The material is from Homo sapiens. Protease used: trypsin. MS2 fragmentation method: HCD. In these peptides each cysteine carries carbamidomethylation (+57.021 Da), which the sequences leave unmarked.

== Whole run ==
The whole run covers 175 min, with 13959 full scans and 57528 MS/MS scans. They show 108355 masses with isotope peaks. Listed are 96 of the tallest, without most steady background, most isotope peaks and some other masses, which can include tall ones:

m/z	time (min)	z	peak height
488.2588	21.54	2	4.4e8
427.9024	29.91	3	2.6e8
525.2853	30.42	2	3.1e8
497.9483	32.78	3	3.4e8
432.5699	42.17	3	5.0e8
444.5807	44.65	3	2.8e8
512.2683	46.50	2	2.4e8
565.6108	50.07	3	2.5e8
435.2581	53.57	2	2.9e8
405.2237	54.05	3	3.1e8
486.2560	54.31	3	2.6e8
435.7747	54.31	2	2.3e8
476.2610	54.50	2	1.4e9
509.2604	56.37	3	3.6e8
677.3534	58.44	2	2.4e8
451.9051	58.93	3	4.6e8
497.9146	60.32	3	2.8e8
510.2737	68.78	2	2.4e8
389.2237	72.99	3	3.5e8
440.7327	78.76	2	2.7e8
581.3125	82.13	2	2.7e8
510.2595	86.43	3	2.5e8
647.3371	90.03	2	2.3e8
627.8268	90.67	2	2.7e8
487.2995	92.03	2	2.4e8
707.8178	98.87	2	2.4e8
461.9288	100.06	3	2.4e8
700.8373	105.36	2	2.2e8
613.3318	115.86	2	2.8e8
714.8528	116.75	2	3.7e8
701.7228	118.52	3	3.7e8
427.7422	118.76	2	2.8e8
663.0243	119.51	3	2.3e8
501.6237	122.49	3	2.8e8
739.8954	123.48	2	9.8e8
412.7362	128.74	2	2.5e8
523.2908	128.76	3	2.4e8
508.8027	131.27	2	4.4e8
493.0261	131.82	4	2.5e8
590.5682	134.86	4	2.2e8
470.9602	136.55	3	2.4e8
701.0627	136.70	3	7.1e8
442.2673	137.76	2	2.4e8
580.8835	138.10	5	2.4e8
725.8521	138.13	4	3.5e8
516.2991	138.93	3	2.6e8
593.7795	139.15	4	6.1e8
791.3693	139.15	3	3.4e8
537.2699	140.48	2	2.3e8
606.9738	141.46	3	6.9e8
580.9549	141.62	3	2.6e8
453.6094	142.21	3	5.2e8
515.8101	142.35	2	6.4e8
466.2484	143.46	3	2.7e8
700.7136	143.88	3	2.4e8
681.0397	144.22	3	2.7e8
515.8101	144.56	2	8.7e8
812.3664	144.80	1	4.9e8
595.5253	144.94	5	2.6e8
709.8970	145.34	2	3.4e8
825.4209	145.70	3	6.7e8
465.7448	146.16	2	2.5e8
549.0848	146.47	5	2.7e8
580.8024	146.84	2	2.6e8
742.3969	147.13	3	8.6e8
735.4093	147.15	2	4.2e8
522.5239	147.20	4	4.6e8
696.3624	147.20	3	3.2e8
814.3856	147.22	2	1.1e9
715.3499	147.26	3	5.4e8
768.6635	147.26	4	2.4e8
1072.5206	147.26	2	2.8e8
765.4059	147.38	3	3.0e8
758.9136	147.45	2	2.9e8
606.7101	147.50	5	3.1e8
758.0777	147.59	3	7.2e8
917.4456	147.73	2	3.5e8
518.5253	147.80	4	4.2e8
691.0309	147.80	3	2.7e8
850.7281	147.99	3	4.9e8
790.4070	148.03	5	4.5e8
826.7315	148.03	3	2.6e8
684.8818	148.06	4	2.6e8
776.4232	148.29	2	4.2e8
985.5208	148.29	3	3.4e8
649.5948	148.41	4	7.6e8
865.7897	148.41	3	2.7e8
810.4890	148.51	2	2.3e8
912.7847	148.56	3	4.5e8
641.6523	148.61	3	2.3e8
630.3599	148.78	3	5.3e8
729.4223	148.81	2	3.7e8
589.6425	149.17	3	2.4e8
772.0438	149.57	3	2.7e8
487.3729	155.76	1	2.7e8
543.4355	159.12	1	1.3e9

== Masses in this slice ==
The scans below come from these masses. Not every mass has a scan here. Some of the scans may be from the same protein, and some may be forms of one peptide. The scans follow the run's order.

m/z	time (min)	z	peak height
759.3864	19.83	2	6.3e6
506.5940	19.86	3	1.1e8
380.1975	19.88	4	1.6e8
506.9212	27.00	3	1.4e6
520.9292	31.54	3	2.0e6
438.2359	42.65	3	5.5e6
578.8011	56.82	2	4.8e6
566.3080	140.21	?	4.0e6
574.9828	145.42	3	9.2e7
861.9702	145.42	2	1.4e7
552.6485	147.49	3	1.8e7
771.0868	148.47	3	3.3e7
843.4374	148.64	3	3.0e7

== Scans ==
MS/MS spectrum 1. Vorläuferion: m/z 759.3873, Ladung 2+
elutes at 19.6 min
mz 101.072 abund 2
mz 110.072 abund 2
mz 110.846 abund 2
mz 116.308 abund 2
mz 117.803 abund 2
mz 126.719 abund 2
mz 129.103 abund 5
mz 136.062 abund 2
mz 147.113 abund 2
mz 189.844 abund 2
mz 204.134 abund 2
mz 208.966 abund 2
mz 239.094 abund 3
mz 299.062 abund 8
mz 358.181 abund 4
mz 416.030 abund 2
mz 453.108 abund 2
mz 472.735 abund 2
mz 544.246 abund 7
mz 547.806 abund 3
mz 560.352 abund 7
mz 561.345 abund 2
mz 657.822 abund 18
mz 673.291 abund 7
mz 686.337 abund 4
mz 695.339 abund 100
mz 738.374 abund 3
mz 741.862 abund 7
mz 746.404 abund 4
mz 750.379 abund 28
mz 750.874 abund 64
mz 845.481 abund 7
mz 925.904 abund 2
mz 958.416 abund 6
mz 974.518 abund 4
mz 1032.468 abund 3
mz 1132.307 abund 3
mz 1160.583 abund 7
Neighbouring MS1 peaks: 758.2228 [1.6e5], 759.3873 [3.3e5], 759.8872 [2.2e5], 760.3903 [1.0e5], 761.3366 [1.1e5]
Candidate: GGSRGEEVGELSRGK
Assignment confidence: confident
Protein: 2',3'-cyclic-nucleotide 3'-phosphodiesterase (CNP, P09543)
Peak labels: 129.103 -> y(1)-H2O | 147.113 -> y(1) | 204.134 -> y(2) | 358.181 -> b(4) | 544.246 -> b(6) | 560.352 -> y(5) | 657.822 -> b(13)(2+) | 673.291 -> b(7) | 686.337 -> b(14)(2+) | 746.404 -> y(7) | 750.379 -> parent-H2O(2+) | 750.874 -> parent-NH3(2+) | 845.481 -> y(8) | 958.416 -> b(10) | 974.518 -> y(9) | 1160.583 -> y(11)

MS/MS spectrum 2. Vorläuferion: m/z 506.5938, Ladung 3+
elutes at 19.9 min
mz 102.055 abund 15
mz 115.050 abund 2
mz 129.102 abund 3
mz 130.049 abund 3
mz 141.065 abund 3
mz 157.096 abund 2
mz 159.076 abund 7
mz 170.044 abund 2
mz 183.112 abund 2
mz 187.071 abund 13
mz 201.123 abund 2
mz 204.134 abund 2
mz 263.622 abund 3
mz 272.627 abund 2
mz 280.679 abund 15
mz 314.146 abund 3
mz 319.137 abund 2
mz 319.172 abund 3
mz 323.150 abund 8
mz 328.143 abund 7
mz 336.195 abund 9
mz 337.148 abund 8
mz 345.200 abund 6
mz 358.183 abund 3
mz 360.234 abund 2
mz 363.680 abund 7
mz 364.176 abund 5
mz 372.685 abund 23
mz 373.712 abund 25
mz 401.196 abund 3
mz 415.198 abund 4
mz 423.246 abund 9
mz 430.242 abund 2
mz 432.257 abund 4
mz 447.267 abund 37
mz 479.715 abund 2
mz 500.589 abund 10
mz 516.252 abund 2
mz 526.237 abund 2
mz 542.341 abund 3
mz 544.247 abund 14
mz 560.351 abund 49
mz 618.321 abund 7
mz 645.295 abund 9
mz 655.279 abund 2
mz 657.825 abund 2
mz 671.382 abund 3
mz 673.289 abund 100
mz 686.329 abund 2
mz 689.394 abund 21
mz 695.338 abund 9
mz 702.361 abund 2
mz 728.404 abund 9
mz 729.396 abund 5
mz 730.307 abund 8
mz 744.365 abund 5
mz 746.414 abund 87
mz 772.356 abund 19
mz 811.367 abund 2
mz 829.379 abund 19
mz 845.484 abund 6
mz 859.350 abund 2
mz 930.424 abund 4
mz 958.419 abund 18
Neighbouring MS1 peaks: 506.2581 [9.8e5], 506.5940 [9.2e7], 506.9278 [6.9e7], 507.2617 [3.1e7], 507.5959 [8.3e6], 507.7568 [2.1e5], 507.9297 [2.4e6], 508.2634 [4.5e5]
The same neutral mass as scan 1, in a different charge state and at about the same time. Shared peaks include scan 1's b(7), b(10), b(13)(2+), b(14)(2+), y(2), y(5), y(7) and y(8).
Candidate: GGSRGEEVGELSRGK
Assignment confidence: confident
Protein: 2',3'-cyclic-nucleotide 3'-phosphodiesterase (CNP, P09543)
Peak labels: 102.055 -> E immonium | 115.050 -> b(2) | 129.102 -> y(1)-H2O | 157.096 -> int. VG | 159.076 -> int. GE-CO | 183.112 -> int. LS-H2O | 187.071 -> int. GE | 201.123 -> int. LS | 204.134 -> y(2) | 263.622 -> b(6)-H2O(2+) | 272.627 -> b(6)(2+) | 280.679 -> y(5)(2+) | 328.143 -> b(7)-H2O(2+) | 336.195 -> y(6)-H2O(2+) | 337.148 -> b(7)(2+) | 345.200 -> y(6)(2+) | 358.183 -> b(4) | 360.234 -> y(3) | 373.712 -> y(7)(2+) | 423.246 -> y(8)(2+) | 430.242 -> y(4)-NH3 | 447.267 -> y(4) | 479.715 -> b(10)(2+) | 500.589 -> parent-H2O(3+) | 516.252 -> a(6) | 526.237 -> b(6)-H2O | 542.341 -> y(5)-H2O | 544.247 -> b(6) | 560.351 -> y(5) | 645.295 -> a(7) | 655.279 -> b(7)-H2O | 657.825 -> b(13)(2+) | 671.382 -> y(6)-H2O | 673.289 -> b(7) | 686.329 -> b(14)(2+) | 689.394 -> y(6) | 702.361 -> y(13)(2+) | 728.404 -> y(7)-H2O | 744.365 -> a(8) | 746.414 -> y(7) | 772.356 -> b(8) | 811.367 -> b(9)-H2O | 829.379 -> b(9) | 845.484 -> y(8) | 930.424 -> a(10) | 958.419 -> b(10)

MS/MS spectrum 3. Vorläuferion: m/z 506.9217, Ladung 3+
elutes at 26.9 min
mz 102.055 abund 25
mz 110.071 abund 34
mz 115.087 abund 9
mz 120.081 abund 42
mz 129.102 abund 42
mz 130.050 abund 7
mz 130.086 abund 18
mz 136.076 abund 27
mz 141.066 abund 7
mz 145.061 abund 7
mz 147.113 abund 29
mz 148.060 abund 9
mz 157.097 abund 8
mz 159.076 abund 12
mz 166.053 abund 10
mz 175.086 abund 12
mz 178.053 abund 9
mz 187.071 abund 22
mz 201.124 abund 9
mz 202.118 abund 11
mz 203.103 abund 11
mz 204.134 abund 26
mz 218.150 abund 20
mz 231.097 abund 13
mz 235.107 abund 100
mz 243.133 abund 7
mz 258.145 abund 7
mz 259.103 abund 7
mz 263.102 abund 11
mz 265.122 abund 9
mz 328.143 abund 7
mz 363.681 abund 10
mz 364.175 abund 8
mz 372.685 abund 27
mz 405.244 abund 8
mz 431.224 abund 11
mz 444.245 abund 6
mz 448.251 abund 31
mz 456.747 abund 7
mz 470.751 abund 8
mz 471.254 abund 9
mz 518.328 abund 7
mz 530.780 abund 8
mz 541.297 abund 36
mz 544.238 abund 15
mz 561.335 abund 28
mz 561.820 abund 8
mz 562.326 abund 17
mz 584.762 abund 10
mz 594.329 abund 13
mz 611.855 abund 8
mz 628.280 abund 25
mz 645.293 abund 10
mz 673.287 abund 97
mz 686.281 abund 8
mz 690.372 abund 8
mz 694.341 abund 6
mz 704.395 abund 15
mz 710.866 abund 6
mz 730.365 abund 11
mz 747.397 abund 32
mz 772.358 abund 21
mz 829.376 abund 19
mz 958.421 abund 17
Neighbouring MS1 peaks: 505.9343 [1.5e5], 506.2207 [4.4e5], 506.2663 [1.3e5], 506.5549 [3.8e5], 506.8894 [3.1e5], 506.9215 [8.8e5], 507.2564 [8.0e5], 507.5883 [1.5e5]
Compared with scan 1, the neutral mass is about 0.98 Da heavier. Recurring here: that scan's b(7), b(10), y(1) and y(2). Shifted by that mass: that scan's y(5) to 561.335, y(7) to 747.397.
Candidate: GGSRGEEVGELSR(+0.98)GK
Assignment confidence: probable
Protein: 2',3'-cyclic-nucleotide 3'-phosphodiesterase (CNP, P09543)
Peak labels: 102.055 -> E immonium | 129.102 -> y(1)-H2O | 130.086 -> y(1)-NH3 | 147.113 -> y(1) | 204.134 -> y(2) | 328.143 -> b(7)-H2O(2+) | 431.224 -> y(4)-NH3 | 448.251 -> y(4) | 561.335 -> y(5) | 645.293 -> a(7) | 673.287 -> b(7) | 690.372 -> y(6) | 694.341 -> y(13)-NH3(2+) | 730.365 -> y(7)-NH3 | 747.397 -> y(7) | 772.358 -> b(8) | 829.376 -> b(9) | 958.421 -> b(10)

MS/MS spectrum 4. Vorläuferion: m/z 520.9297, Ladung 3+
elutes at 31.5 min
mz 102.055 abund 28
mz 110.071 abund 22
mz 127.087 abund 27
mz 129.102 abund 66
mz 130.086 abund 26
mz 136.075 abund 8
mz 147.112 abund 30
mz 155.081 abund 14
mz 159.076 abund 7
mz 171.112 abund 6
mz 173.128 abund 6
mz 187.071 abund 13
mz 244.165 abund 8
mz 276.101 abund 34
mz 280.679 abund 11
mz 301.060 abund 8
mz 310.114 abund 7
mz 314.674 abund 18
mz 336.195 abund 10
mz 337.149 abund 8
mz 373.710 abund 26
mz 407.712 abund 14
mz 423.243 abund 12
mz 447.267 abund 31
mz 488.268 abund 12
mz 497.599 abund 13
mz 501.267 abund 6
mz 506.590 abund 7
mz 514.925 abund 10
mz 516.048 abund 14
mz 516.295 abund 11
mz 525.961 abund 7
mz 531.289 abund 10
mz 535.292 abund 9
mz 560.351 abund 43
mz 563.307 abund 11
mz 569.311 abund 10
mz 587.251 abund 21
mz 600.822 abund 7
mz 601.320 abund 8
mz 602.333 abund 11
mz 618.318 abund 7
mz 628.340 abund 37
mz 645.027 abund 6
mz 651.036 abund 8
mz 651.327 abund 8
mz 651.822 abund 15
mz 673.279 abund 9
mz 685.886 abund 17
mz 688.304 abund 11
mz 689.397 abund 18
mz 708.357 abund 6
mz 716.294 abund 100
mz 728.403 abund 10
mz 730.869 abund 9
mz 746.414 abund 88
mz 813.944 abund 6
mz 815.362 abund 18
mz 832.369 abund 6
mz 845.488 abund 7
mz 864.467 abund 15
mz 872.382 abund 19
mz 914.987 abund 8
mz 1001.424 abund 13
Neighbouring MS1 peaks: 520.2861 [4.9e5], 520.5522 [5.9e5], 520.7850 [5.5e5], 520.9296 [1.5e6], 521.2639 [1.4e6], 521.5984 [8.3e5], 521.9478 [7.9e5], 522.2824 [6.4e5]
Against scan 1, this peptide measures about 43.01 Da heavier. Recurring here: that scan's y(1), y(5), y(7) and y(8). Moved by the same mass: that scan's b(6) to 587.251, b(7) to 716.294, b(10) to 1001.424.
Candidate: (+43.01)-GGSRGEEVGELSRGK
Assignment confidence: probable
Protein: 2',3'-cyclic-nucleotide 3'-phosphodiesterase (CNP, P09543)
Peak labels: 102.055 -> E immonium | 129.102 -> y(1)-H2O | 130.086 -> y(1)-NH3 | 147.112 -> y(1) | 159.076 -> int. GE-CO | 187.071 -> int. GE | 280.679 -> y(5)(2+) | 336.195 -> y(6)-H2O(2+) | 373.710 -> y(7)(2+) | 423.243 -> y(8)(2+) | 447.267 -> y(4) | 514.925 -> parent-H2O(3+) | 560.351 -> y(5) | 587.251 -> b(6) | 688.304 -> a(7) | 689.397 -> y(6) | 716.294 -> b(7) | 728.403 -> y(7)-H2O | 730.869 -> y(14)(2+) | 746.414 -> y(7) | 815.362 -> b(8) | 845.488 -> y(8) | 872.382 -> b(9) | 1001.424 -> b(10)

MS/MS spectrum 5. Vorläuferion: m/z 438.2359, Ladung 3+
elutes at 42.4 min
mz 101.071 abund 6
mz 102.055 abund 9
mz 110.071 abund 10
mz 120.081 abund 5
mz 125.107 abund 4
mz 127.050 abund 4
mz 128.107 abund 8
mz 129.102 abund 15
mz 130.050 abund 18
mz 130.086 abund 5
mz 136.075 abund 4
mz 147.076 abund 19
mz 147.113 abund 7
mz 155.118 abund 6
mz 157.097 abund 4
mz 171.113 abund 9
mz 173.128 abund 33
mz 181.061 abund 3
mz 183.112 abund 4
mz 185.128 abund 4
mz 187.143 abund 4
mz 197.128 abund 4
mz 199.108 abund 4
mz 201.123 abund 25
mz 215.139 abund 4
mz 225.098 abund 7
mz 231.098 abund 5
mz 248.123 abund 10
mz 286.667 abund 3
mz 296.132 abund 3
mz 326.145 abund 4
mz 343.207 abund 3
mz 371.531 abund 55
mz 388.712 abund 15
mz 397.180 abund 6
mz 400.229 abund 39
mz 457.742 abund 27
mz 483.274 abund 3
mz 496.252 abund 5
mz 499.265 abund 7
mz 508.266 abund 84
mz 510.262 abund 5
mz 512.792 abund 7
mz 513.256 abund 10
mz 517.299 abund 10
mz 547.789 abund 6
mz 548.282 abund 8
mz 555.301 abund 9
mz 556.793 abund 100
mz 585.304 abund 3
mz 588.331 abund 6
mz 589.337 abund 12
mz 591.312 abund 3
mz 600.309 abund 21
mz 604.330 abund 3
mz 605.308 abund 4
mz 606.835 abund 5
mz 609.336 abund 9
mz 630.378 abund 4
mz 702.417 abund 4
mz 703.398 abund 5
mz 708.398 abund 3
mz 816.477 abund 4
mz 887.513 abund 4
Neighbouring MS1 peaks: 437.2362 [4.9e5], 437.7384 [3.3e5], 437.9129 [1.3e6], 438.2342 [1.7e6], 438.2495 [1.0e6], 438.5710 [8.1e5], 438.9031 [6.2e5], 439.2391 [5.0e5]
Candidate: LSPTDNLPRGSR
Assignment confidence: confident
Protein: 2',3'-cyclic-nucleotide 3'-phosphodiesterase (CNP, P09543)
Peak labels: 171.113 -> int. PT-CO | 173.128 -> a(2) | 183.112 -> b(2)-H2O | 199.108 -> int. PT | 201.123 -> b(2) | 286.667 -> y(5)(2+) | 343.207 -> y(6)(2+) | 371.531 -> y(10)(3+) | 400.229 -> y(7)(2+) | 457.742 -> y(8)(2+) | 499.265 -> y(9)-H2O(2+) | 508.266 -> y(9)(2+) | 547.789 -> y(10)-H2O(2+) | 548.282 -> y(10)-NH3(2+) | 555.301 -> y(5)-NH3 | 556.793 -> y(10)(2+) | 600.309 -> y(11)(2+)

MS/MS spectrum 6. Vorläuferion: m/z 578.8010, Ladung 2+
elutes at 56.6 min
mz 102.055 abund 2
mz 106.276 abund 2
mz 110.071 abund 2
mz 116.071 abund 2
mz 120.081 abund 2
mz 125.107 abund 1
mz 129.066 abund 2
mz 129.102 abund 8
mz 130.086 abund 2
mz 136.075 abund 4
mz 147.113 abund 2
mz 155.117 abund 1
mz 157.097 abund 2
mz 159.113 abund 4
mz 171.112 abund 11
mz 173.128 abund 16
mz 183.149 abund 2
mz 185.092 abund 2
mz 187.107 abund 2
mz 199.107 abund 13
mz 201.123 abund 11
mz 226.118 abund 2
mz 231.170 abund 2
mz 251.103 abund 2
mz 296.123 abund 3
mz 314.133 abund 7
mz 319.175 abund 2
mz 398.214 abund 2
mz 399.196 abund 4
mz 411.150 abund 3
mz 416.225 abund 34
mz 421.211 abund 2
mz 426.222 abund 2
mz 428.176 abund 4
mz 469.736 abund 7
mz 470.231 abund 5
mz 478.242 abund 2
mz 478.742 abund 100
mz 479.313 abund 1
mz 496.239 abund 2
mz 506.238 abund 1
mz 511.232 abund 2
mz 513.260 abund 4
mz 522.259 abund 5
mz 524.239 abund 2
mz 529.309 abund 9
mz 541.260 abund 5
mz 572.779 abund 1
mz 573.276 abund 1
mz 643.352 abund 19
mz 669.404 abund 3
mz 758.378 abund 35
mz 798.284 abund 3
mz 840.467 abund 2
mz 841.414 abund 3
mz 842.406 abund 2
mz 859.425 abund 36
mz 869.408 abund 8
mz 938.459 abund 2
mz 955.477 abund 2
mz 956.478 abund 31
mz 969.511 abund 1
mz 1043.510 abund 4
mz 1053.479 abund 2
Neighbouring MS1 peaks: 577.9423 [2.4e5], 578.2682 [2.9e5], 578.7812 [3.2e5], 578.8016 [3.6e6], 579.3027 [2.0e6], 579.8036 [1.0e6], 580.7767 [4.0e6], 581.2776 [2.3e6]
Relative to scan 5, the neutral mass is about 156.10 Da lighter. The peaks in common include scan 5's b(2). Moved by the same mass, divided by the ion's charge: scan 5's y(10)(2+) to 478.742 (y(9)(2+) here), y(11)(2+) to 522.259 (y(10)(2+) here).
Candidate: LSPTDNLPRGS
Assignment confidence: confident
Protein: 2',3'-cyclic-nucleotide 3'-phosphodiesterase (CNP, P09543)
Peak labels: 157.097 -> int. SP-CO | 171.112 -> int. PT-CO | 173.128 -> a(2) | 185.092 -> int. SP | 199.107 -> int. PT | 201.123 -> b(2) | 296.123 -> int. PTD-H2O | 314.133 -> int. PTD | 319.175 -> y(3) | 398.214 -> y(4)-H2O | 399.196 -> y(4)-NH3 | 416.225 -> y(4) | 421.211 -> y(8)-H2O(2+) | 428.176 -> int. PTDN | 469.736 -> y(9)-H2O(2+) | 470.231 -> y(9)-NH3(2+) | 478.742 -> y(9)(2+) | 496.239 -> b(5)-H2O | 522.259 -> y(10)(2+) | 529.309 -> y(5) | 541.260 -> int. PTDNL | 643.352 -> y(6) | 758.378 -> y(7) | 841.414 -> y(8)-H2O | 842.406 -> y(8)-NH3 | 859.425 -> y(8) | 938.459 -> y(9)-H2O | 956.478 -> y(9) | 1043.510 -> y(10)

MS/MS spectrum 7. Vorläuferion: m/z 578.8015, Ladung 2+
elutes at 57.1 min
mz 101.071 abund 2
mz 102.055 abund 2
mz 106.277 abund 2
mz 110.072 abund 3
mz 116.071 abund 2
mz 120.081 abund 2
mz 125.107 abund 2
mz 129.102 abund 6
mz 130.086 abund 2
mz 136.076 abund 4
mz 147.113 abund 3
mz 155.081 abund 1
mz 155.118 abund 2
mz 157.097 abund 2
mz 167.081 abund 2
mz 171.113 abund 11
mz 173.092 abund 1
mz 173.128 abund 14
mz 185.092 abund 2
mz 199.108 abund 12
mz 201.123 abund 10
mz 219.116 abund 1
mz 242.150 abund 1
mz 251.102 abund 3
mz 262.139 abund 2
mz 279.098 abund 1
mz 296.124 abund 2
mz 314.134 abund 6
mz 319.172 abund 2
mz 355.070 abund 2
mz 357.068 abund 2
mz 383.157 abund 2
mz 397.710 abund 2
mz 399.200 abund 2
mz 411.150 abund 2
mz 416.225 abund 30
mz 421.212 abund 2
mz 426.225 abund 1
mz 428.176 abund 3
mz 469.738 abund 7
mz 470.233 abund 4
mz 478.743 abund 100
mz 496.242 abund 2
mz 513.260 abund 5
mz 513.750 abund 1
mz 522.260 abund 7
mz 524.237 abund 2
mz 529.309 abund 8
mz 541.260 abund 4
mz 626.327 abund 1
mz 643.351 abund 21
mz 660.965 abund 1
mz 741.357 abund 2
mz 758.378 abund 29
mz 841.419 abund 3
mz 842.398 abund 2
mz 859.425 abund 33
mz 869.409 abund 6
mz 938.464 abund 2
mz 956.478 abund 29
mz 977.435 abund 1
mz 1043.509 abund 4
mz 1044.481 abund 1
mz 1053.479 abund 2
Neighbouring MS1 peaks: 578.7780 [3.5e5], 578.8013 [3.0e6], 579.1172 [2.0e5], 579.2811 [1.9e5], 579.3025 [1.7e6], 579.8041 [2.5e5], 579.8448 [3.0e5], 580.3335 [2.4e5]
Same precursor as scan 6. The peaks in common include scan 6's y(5), y(6), y(7), y(8), y(9), y(9)(2+), y(10) and y(10)(2+).
Candidate: LSPTDNLPRGS
Assignment confidence: confident
Protein: 2',3'-cyclic-nucleotide 3'-phosphodiesterase (CNP, P09543)
Peak labels: 157.097 -> int. SP-CO | 167.081 -> int. SP-H2O | 171.113 -> int. PT-CO | 173.128 -> a(2) | 185.092 -> int. SP | 199.108 -> int. PT | 201.123 -> b(2) | 296.124 -> int. PTD-H2O | 314.134 -> int. PTD | 319.172 -> y(3) | 399.200 -> y(4)-NH3 | 416.225 -> y(4) | 421.212 -> y(8)-H2O(2+) | 428.176 -> int. PTDN | 469.738 -> y(9)-H2O(2+) | 470.233 -> y(9)-NH3(2+) | 478.743 -> y(9)(2+) | 496.242 -> b(5)-H2O | 513.750 -> y(10)-NH3(2+) | 522.260 -> y(10)(2+) | 529.309 -> y(5) | 541.260 -> int. PTDNL | 626.327 -> y(6)-NH3 | 643.351 -> y(6) | 741.357 -> y(7)-NH3 | 758.378 -> y(7) | 841.419 -> y(8)-H2O | 842.398 -> y(8)-NH3 | 859.425 -> y(8) | 938.464 -> y(9)-H2O | 956.478 -> y(9) | 1043.509 -> y(10)

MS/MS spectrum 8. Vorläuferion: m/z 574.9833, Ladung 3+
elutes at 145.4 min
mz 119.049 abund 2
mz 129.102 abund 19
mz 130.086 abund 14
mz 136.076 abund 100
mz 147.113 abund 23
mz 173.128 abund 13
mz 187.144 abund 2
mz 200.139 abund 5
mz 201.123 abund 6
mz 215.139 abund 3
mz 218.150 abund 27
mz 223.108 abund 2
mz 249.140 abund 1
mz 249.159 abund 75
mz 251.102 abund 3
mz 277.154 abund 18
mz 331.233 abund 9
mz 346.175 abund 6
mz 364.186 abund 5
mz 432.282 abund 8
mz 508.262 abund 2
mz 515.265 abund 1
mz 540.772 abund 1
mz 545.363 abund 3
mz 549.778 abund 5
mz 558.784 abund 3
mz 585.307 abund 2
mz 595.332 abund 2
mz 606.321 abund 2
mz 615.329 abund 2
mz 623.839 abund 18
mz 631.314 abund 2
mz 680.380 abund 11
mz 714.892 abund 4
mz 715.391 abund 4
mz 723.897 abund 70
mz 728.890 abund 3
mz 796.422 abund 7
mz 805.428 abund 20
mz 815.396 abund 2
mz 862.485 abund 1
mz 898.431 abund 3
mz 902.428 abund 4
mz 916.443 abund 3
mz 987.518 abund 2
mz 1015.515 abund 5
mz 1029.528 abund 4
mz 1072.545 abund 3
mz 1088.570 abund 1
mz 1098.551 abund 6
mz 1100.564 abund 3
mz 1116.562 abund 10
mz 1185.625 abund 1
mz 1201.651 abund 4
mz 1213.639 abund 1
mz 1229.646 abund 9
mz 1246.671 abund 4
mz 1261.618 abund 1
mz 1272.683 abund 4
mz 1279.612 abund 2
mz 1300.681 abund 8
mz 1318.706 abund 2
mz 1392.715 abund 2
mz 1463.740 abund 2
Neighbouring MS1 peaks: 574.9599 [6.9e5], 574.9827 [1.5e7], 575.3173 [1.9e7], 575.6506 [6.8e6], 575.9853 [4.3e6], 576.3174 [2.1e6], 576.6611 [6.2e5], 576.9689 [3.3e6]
Candidate: LYSLGNGRWMLTLAK
Assignment confidence: confident
Protein: 2',3'-cyclic-nucleotide 3'-phosphodiesterase (CNP, P09543)
Peak labels: 129.102 -> y(1)-H2O | 130.086 -> y(1)-NH3 | 136.076 -> Y immonium | 147.113 -> y(1) | 187.144 -> int. LT-CO | 200.139 -> y(2)-H2O | 201.123 -> y(2)-NH3 | 215.139 -> int. LT | 218.150 -> y(2) | 223.108 -> int. YS-CO | 249.159 -> a(2) | 251.102 -> int. YS | 277.154 -> b(2) | 331.233 -> y(3) | 346.175 -> b(3)-H2O | 364.186 -> b(3) | 432.282 -> y(4) | 515.265 -> b(9)-H2O(2+) | 545.363 -> y(5) | 595.332 -> y(10)(2+) | 615.329 -> y(11)-NH3(2+) | 623.839 -> y(11)(2+) | 631.314 -> b(6)-NH3 | 680.380 -> y(12)(2+) | 714.892 -> y(13)-H2O(2+) | 715.391 -> y(13)-H2O(2+)+i | 723.897 -> y(13)(2+) | 796.422 -> y(14)-H2O(2+) | 805.428 -> y(14)(2+) | 862.485 -> y(7) | 1029.528 -> b(9)-H2O | 1229.646 -> y(11)-NH3 | 1246.671 -> y(11) | 1392.715 -> b(12)

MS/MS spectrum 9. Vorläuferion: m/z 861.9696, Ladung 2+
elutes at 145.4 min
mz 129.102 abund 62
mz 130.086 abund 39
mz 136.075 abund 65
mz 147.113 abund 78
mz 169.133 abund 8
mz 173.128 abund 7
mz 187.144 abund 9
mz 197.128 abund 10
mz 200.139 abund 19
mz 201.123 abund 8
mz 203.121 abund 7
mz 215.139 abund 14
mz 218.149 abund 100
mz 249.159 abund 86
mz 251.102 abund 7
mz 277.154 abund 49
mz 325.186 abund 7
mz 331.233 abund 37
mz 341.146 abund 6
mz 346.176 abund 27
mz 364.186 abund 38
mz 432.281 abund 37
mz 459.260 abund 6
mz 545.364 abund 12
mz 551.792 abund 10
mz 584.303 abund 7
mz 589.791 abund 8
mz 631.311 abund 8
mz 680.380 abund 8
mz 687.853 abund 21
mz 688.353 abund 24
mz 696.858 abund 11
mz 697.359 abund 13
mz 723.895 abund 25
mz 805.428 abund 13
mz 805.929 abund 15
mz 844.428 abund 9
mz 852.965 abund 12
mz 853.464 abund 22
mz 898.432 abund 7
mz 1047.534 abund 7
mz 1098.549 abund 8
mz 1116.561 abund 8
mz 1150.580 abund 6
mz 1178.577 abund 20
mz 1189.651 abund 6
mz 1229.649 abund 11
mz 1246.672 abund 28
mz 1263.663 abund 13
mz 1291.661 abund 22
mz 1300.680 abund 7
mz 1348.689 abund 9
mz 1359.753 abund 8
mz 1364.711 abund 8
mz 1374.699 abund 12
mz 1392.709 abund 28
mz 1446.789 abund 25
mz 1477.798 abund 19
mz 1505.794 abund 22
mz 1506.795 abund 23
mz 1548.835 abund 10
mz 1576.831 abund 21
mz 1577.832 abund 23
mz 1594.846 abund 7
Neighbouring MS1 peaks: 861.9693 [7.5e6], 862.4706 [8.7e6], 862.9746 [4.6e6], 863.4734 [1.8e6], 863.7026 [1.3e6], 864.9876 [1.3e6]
The same neutral mass as scan 8, in a different charge state and at about the same time. Recurring here: scan 8's y(2), y(3), y(4), y(5), y(11), y(12)(2+), y(13)(2+) and y(14)(2+).
Candidate: LYSLGNGRWMLTLAK
Assignment confidence: confident
Protein: 2',3'-cyclic-nucleotide 3'-phosphodiesterase (CNP, P09543)
Peak labels: 129.102 -> y(1)-H2O | 130.086 -> y(1)-NH3 | 136.075 -> Y immonium | 147.113 -> y(1) | 187.144 -> int. LT-CO | 197.128 -> int. LT-H2O | 200.139 -> y(2)-H2O | 201.123 -> y(2)-NH3 | 215.139 -> int. LT | 218.149 -> y(2) | 249.159 -> a(2) | 251.102 -> int. YS | 277.154 -> b(2) | 331.233 -> y(3) | 346.176 -> b(3)-H2O | 364.186 -> b(3) | 432.281 -> y(4) | 459.260 -> b(4)-H2O | 545.364 -> y(5) | 589.791 -> b(10)(2+) | 631.311 -> b(6)-NH3 | 680.380 -> y(12)(2+) | 687.853 -> b(12)-H2O(2+) | 688.353 -> b(12)-H2O(2+)+i | 696.858 -> b(12)(2+) | 697.359 -> b(12)(2+)+i | 723.895 -> y(13)(2+) | 805.428 -> y(14)(2+) | 805.929 -> y(14)(2+)+i | 844.428 -> b(8)-NH3 | 852.965 -> parent-H2O(2+) | 853.464 -> parent-NH3(2+) | 1047.534 -> b(9) | 1150.580 -> a(10) | 1178.577 -> b(10) | 1189.651 -> y(10) | 1229.649 -> y(11)-NH3 | 1246.672 -> y(11) | 1263.663 -> a(11) | 1291.661 -> b(11) | 1359.753 -> y(12) | 1364.711 -> a(12) | 1374.699 -> b(12)-H2O | 1392.709 -> b(12) | 1446.789 -> y(13) | 1477.798 -> a(13) | 1505.794 -> b(13) | 1506.795 -> b(13)+i | 1548.835 -> a(14) | 1576.831 -> b(14) | 1577.832 -> b(14)+i

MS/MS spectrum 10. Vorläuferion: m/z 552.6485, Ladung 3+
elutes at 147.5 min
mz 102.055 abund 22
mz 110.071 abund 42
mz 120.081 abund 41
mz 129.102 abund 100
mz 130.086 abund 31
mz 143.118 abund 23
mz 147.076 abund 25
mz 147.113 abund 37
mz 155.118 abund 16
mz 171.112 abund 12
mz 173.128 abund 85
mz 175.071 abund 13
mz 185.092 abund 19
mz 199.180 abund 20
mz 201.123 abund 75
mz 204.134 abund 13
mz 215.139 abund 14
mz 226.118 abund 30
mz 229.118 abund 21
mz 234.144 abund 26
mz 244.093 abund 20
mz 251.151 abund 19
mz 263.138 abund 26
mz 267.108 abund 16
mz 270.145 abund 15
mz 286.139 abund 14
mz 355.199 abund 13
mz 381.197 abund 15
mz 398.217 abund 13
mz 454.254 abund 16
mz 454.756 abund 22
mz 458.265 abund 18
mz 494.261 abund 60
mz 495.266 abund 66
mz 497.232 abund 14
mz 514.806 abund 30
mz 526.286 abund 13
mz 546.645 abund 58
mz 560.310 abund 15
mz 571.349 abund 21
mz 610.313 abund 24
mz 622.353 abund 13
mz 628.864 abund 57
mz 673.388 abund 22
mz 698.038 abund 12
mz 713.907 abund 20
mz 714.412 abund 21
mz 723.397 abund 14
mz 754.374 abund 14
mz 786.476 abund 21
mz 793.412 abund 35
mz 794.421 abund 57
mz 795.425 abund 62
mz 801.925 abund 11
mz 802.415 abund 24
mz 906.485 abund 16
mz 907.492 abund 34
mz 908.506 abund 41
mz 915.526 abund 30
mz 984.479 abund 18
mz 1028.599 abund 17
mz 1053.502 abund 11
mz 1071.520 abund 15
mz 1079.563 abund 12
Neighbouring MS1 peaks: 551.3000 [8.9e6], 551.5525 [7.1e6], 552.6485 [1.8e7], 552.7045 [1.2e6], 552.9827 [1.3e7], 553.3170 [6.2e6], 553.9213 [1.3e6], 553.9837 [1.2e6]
Candidate: QTGLDLLEILRQEK
Assignment confidence: confident
Protein: 2',3'-cyclic-nucleotide 3'-phosphodiesterase (CNP, P09543)
Peak labels: 102.055 -> E immonium | 129.102 -> y(1)-H2O | 130.086 -> y(1)-NH3 | 147.113 -> y(1) | 286.139 -> int. GLD | 458.265 -> y(7)(2+) | 497.232 -> b(5)-H2O | 514.806 -> y(8)(2+) | 546.645 -> parent-H2O(3+) | 560.310 -> y(4) | 571.349 -> y(9)(2+) | 610.313 -> b(6)-H2O | 628.864 -> y(10)(2+) | 673.388 -> y(5) | 713.907 -> y(12)(2+) | 714.412 -> y(12)(2+)+i | 723.397 -> b(7)-H2O | 786.476 -> y(6) | 915.526 -> y(7) | 1028.599 -> y(8)

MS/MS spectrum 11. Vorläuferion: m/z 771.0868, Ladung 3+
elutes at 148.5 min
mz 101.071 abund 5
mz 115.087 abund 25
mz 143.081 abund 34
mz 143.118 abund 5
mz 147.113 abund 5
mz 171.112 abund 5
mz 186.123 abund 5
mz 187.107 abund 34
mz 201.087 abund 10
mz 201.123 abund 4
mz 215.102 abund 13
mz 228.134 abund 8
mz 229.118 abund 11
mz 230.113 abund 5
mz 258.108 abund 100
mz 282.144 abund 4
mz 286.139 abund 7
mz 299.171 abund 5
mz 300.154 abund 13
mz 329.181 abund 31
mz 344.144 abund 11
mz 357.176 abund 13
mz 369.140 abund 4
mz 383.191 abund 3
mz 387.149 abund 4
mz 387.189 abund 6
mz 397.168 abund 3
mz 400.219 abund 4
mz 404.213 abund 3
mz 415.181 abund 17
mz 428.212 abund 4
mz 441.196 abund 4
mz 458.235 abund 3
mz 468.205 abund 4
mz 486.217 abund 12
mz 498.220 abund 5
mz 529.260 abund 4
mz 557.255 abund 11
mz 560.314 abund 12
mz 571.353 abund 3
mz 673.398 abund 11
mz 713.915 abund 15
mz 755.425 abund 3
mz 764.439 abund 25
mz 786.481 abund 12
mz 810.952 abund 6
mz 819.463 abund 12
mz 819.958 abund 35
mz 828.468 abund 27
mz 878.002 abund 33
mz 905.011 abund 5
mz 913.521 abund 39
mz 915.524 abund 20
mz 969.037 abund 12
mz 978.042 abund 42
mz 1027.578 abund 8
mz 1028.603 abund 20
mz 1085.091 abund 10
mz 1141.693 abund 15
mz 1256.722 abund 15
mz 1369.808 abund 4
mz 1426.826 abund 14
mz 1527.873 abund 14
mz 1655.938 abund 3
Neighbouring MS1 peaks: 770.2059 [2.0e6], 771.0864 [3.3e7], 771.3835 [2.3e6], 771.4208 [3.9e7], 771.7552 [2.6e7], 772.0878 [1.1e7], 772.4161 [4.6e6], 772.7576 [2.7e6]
Compared with scan 10, the neutral mass is about 655.31 Da heavier. Shared peaks include scan 10's y(1), y(4), y(5), y(6), y(7), y(8), y(9)(2+) and y(12)(2+).
Candidate: AADVEAVQTGLDLLEILRQEK
Assignment confidence: confident
Protein: 2',3'-cyclic-nucleotide 3'-phosphodiesterase (CNP, P09543)
Peak labels: 101.071 -> Q immonium | 115.087 -> a(2) | 143.081 -> b(2) | 143.118 -> int. AV-CO | 147.113 -> y(1) | 171.112 -> int. AV | 187.107 -> int. DV-CO | 201.087 -> int. EA | 201.123 -> int. VE-CO | 215.102 -> int. DV | 228.134 -> int. VQ | 229.118 -> int. VE | 230.113 -> a(3) | 258.108 -> b(3) | 282.144 -> int. VEA-H2O | 286.139 -> int. ADV | 299.171 -> int. AVQ | 300.154 -> int. VEA | 329.181 -> a(4) | 344.144 -> int. DVE | 357.176 -> b(4) | 387.189 -> y(3)-NH3 | 400.219 -> int. AVQT | 404.213 -> y(3) | 415.181 -> int. ADVE | 428.212 -> int. EAVQ | 468.205 -> b(5)-H2O | 486.217 -> b(5) | 529.260 -> a(6) | 557.255 -> b(6) | 560.314 -> y(4) | 571.353 -> y(9)(2+) | 673.398 -> y(5) | 713.915 -> y(12)(2+) | 764.439 -> y(13)(2+) | 786.481 -> y(6) | 819.463 -> y(14)-H2O(2+) | 819.958 -> y(14)-NH3(2+) | 828.468 -> y(14)(2+) | 878.002 -> y(15)(2+) | 905.011 -> y(16)-NH3(2+) | 913.521 -> y(16)(2+) | 915.524 -> y(7) | 969.037 -> y(17)-H2O(2+) | 978.042 -> y(17)(2+) | 1027.578 -> y(18)(2+) | 1028.603 -> y(8) | 1085.091 -> y(19)(2+) | 1141.693 -> y(9) | 1256.722 -> y(10) | 1369.808 -> y(11) | 1426.826 -> y(12) | 1527.873 -> y(13) | 1655.938 -> y(14)

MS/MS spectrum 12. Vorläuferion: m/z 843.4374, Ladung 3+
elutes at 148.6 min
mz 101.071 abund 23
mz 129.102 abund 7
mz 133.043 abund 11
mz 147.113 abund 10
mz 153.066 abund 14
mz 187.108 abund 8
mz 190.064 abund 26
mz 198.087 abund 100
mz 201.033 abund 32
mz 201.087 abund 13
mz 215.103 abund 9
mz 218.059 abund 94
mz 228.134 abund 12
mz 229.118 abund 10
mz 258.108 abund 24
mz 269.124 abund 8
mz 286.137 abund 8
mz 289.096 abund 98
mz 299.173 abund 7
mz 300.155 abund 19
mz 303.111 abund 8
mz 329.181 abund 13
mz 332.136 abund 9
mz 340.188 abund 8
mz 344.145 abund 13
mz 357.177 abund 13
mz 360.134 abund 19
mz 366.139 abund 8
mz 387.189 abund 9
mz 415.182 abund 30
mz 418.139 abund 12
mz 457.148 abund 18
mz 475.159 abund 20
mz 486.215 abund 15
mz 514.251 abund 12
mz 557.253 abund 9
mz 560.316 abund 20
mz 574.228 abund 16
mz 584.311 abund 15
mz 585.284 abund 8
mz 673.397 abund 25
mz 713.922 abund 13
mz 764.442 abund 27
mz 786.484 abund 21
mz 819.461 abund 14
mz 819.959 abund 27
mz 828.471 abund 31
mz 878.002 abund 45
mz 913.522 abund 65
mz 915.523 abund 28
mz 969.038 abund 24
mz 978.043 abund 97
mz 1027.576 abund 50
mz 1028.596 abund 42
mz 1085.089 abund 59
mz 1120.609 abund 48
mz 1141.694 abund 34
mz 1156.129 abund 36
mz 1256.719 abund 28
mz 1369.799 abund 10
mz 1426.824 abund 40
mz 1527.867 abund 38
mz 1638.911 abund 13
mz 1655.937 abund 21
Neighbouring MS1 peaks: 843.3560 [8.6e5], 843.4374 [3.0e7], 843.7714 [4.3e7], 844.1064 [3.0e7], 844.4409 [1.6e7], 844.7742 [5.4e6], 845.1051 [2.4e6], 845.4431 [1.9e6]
Relative to scan 11, the neutral mass is about 217.05 Da heavier. Shared peaks include that scan's y(13)(2+), y(14), y(14)(2+), y(15)(2+), y(16)(2+), y(17)(2+), y(18)(2+) and y(19)(2+). Moved by the same mass: that scan's b(2) to 360.134 (b(4) here), b(3) to 475.159 (b(5) here), b(4) to 574.228 (b(6) here).
Candidate: GCAADVEAVQTGLDLLEILRQEK
Assignment confidence: confident
Protein: 2',3'-cyclic-nucleotide 3'-phosphodiesterase (CNP, P09543)
Peak labels: 101.071 -> Q immonium | 129.102 -> y(1)-H2O | 133.043 -> C(cam) immonium | 147.113 -> y(1) | 187.108 -> int. DV-CO | 190.064 -> a(2) | 201.087 -> int. EA | 215.103 -> int. DV | 218.059 -> b(2) | 228.134 -> int. VQ | 229.118 -> int. VE | 258.108 -> int. QE | 286.137 -> int. ADV | 289.096 -> b(3) | 299.173 -> int. AVQ | 300.155 -> int. VEA | 303.111 -> int. CAA | 329.181 -> int. VQT | 332.136 -> a(4) | 344.145 -> int. DVE | 357.177 -> int. AADV | 360.134 -> b(4) | 387.189 -> y(3)-NH3 | 415.182 -> int. ADVE | 418.139 -> int. CAAD | 457.148 -> b(5)-H2O | 475.159 -> b(5) | 560.316 -> y(4) | 574.228 -> b(6) | 673.397 -> y(5) | 713.922 -> y(12)(2+) | 764.442 -> y(13)(2+) | 786.484 -> y(6) | 819.461 -> y(14)-H2O(2+) | 819.959 -> y(14)-NH3(2+) | 828.471 -> y(14)(2+) | 878.002 -> y(15)(2+) | 913.522 -> y(16)(2+) | 915.523 -> y(7) | 969.038 -> y(17)-H2O(2+) | 978.043 -> y(17)(2+) | 1027.576 -> y(18)(2+) | 1085.089 -> y(19)(2+) | 1120.609 -> y(20)(2+) | 1141.694 -> y(9) | 1156.129 -> y(21)(2+) | 1256.719 -> y(10) | 1369.799 -> y(11) | 1426.824 -> y(12) | 1527.867 -> y(13) | 1638.911 -> y(14)-NH3 | 1655.937 -> y(14)

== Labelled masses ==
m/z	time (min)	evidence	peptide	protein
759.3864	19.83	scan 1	GGSRGEEVGELSRGK	CNP
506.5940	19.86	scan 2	GGSRGEEVGELSRGK	CNP
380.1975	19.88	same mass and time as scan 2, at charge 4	GGSRGEEVGELSRGK	CNP
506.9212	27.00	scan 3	GGSRGEEVGELSR(+0.98)GK	CNP
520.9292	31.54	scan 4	(+43.01)-GGSRGEEVGELSRGK	CNP
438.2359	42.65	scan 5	LSPTDNLPRGSR	CNP
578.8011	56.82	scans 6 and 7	LSPTDNLPRGS	CNP
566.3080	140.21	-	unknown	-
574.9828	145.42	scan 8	LYSLGNGRWMLTLAK	CNP
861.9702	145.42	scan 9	LYSLGNGRWMLTLAK	CNP
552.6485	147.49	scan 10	QTGLDLLEILRQEK	CNP
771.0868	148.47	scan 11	AADVEAVQTGLDLLEILRQEK	CNP
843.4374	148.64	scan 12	GCAADVEAVQTGLDLLEILRQEK	CNP

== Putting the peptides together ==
- Scans 1, 2, 3, 4, 5, 6, 7, 8, 9, 10, 11 and 12: 7 peptides of 2',3'-cyclic-nucleotide 3'-phosphodiesterase (CNP, P09543). These scans cover residues 317-328 and 334-386 of its 421 residues.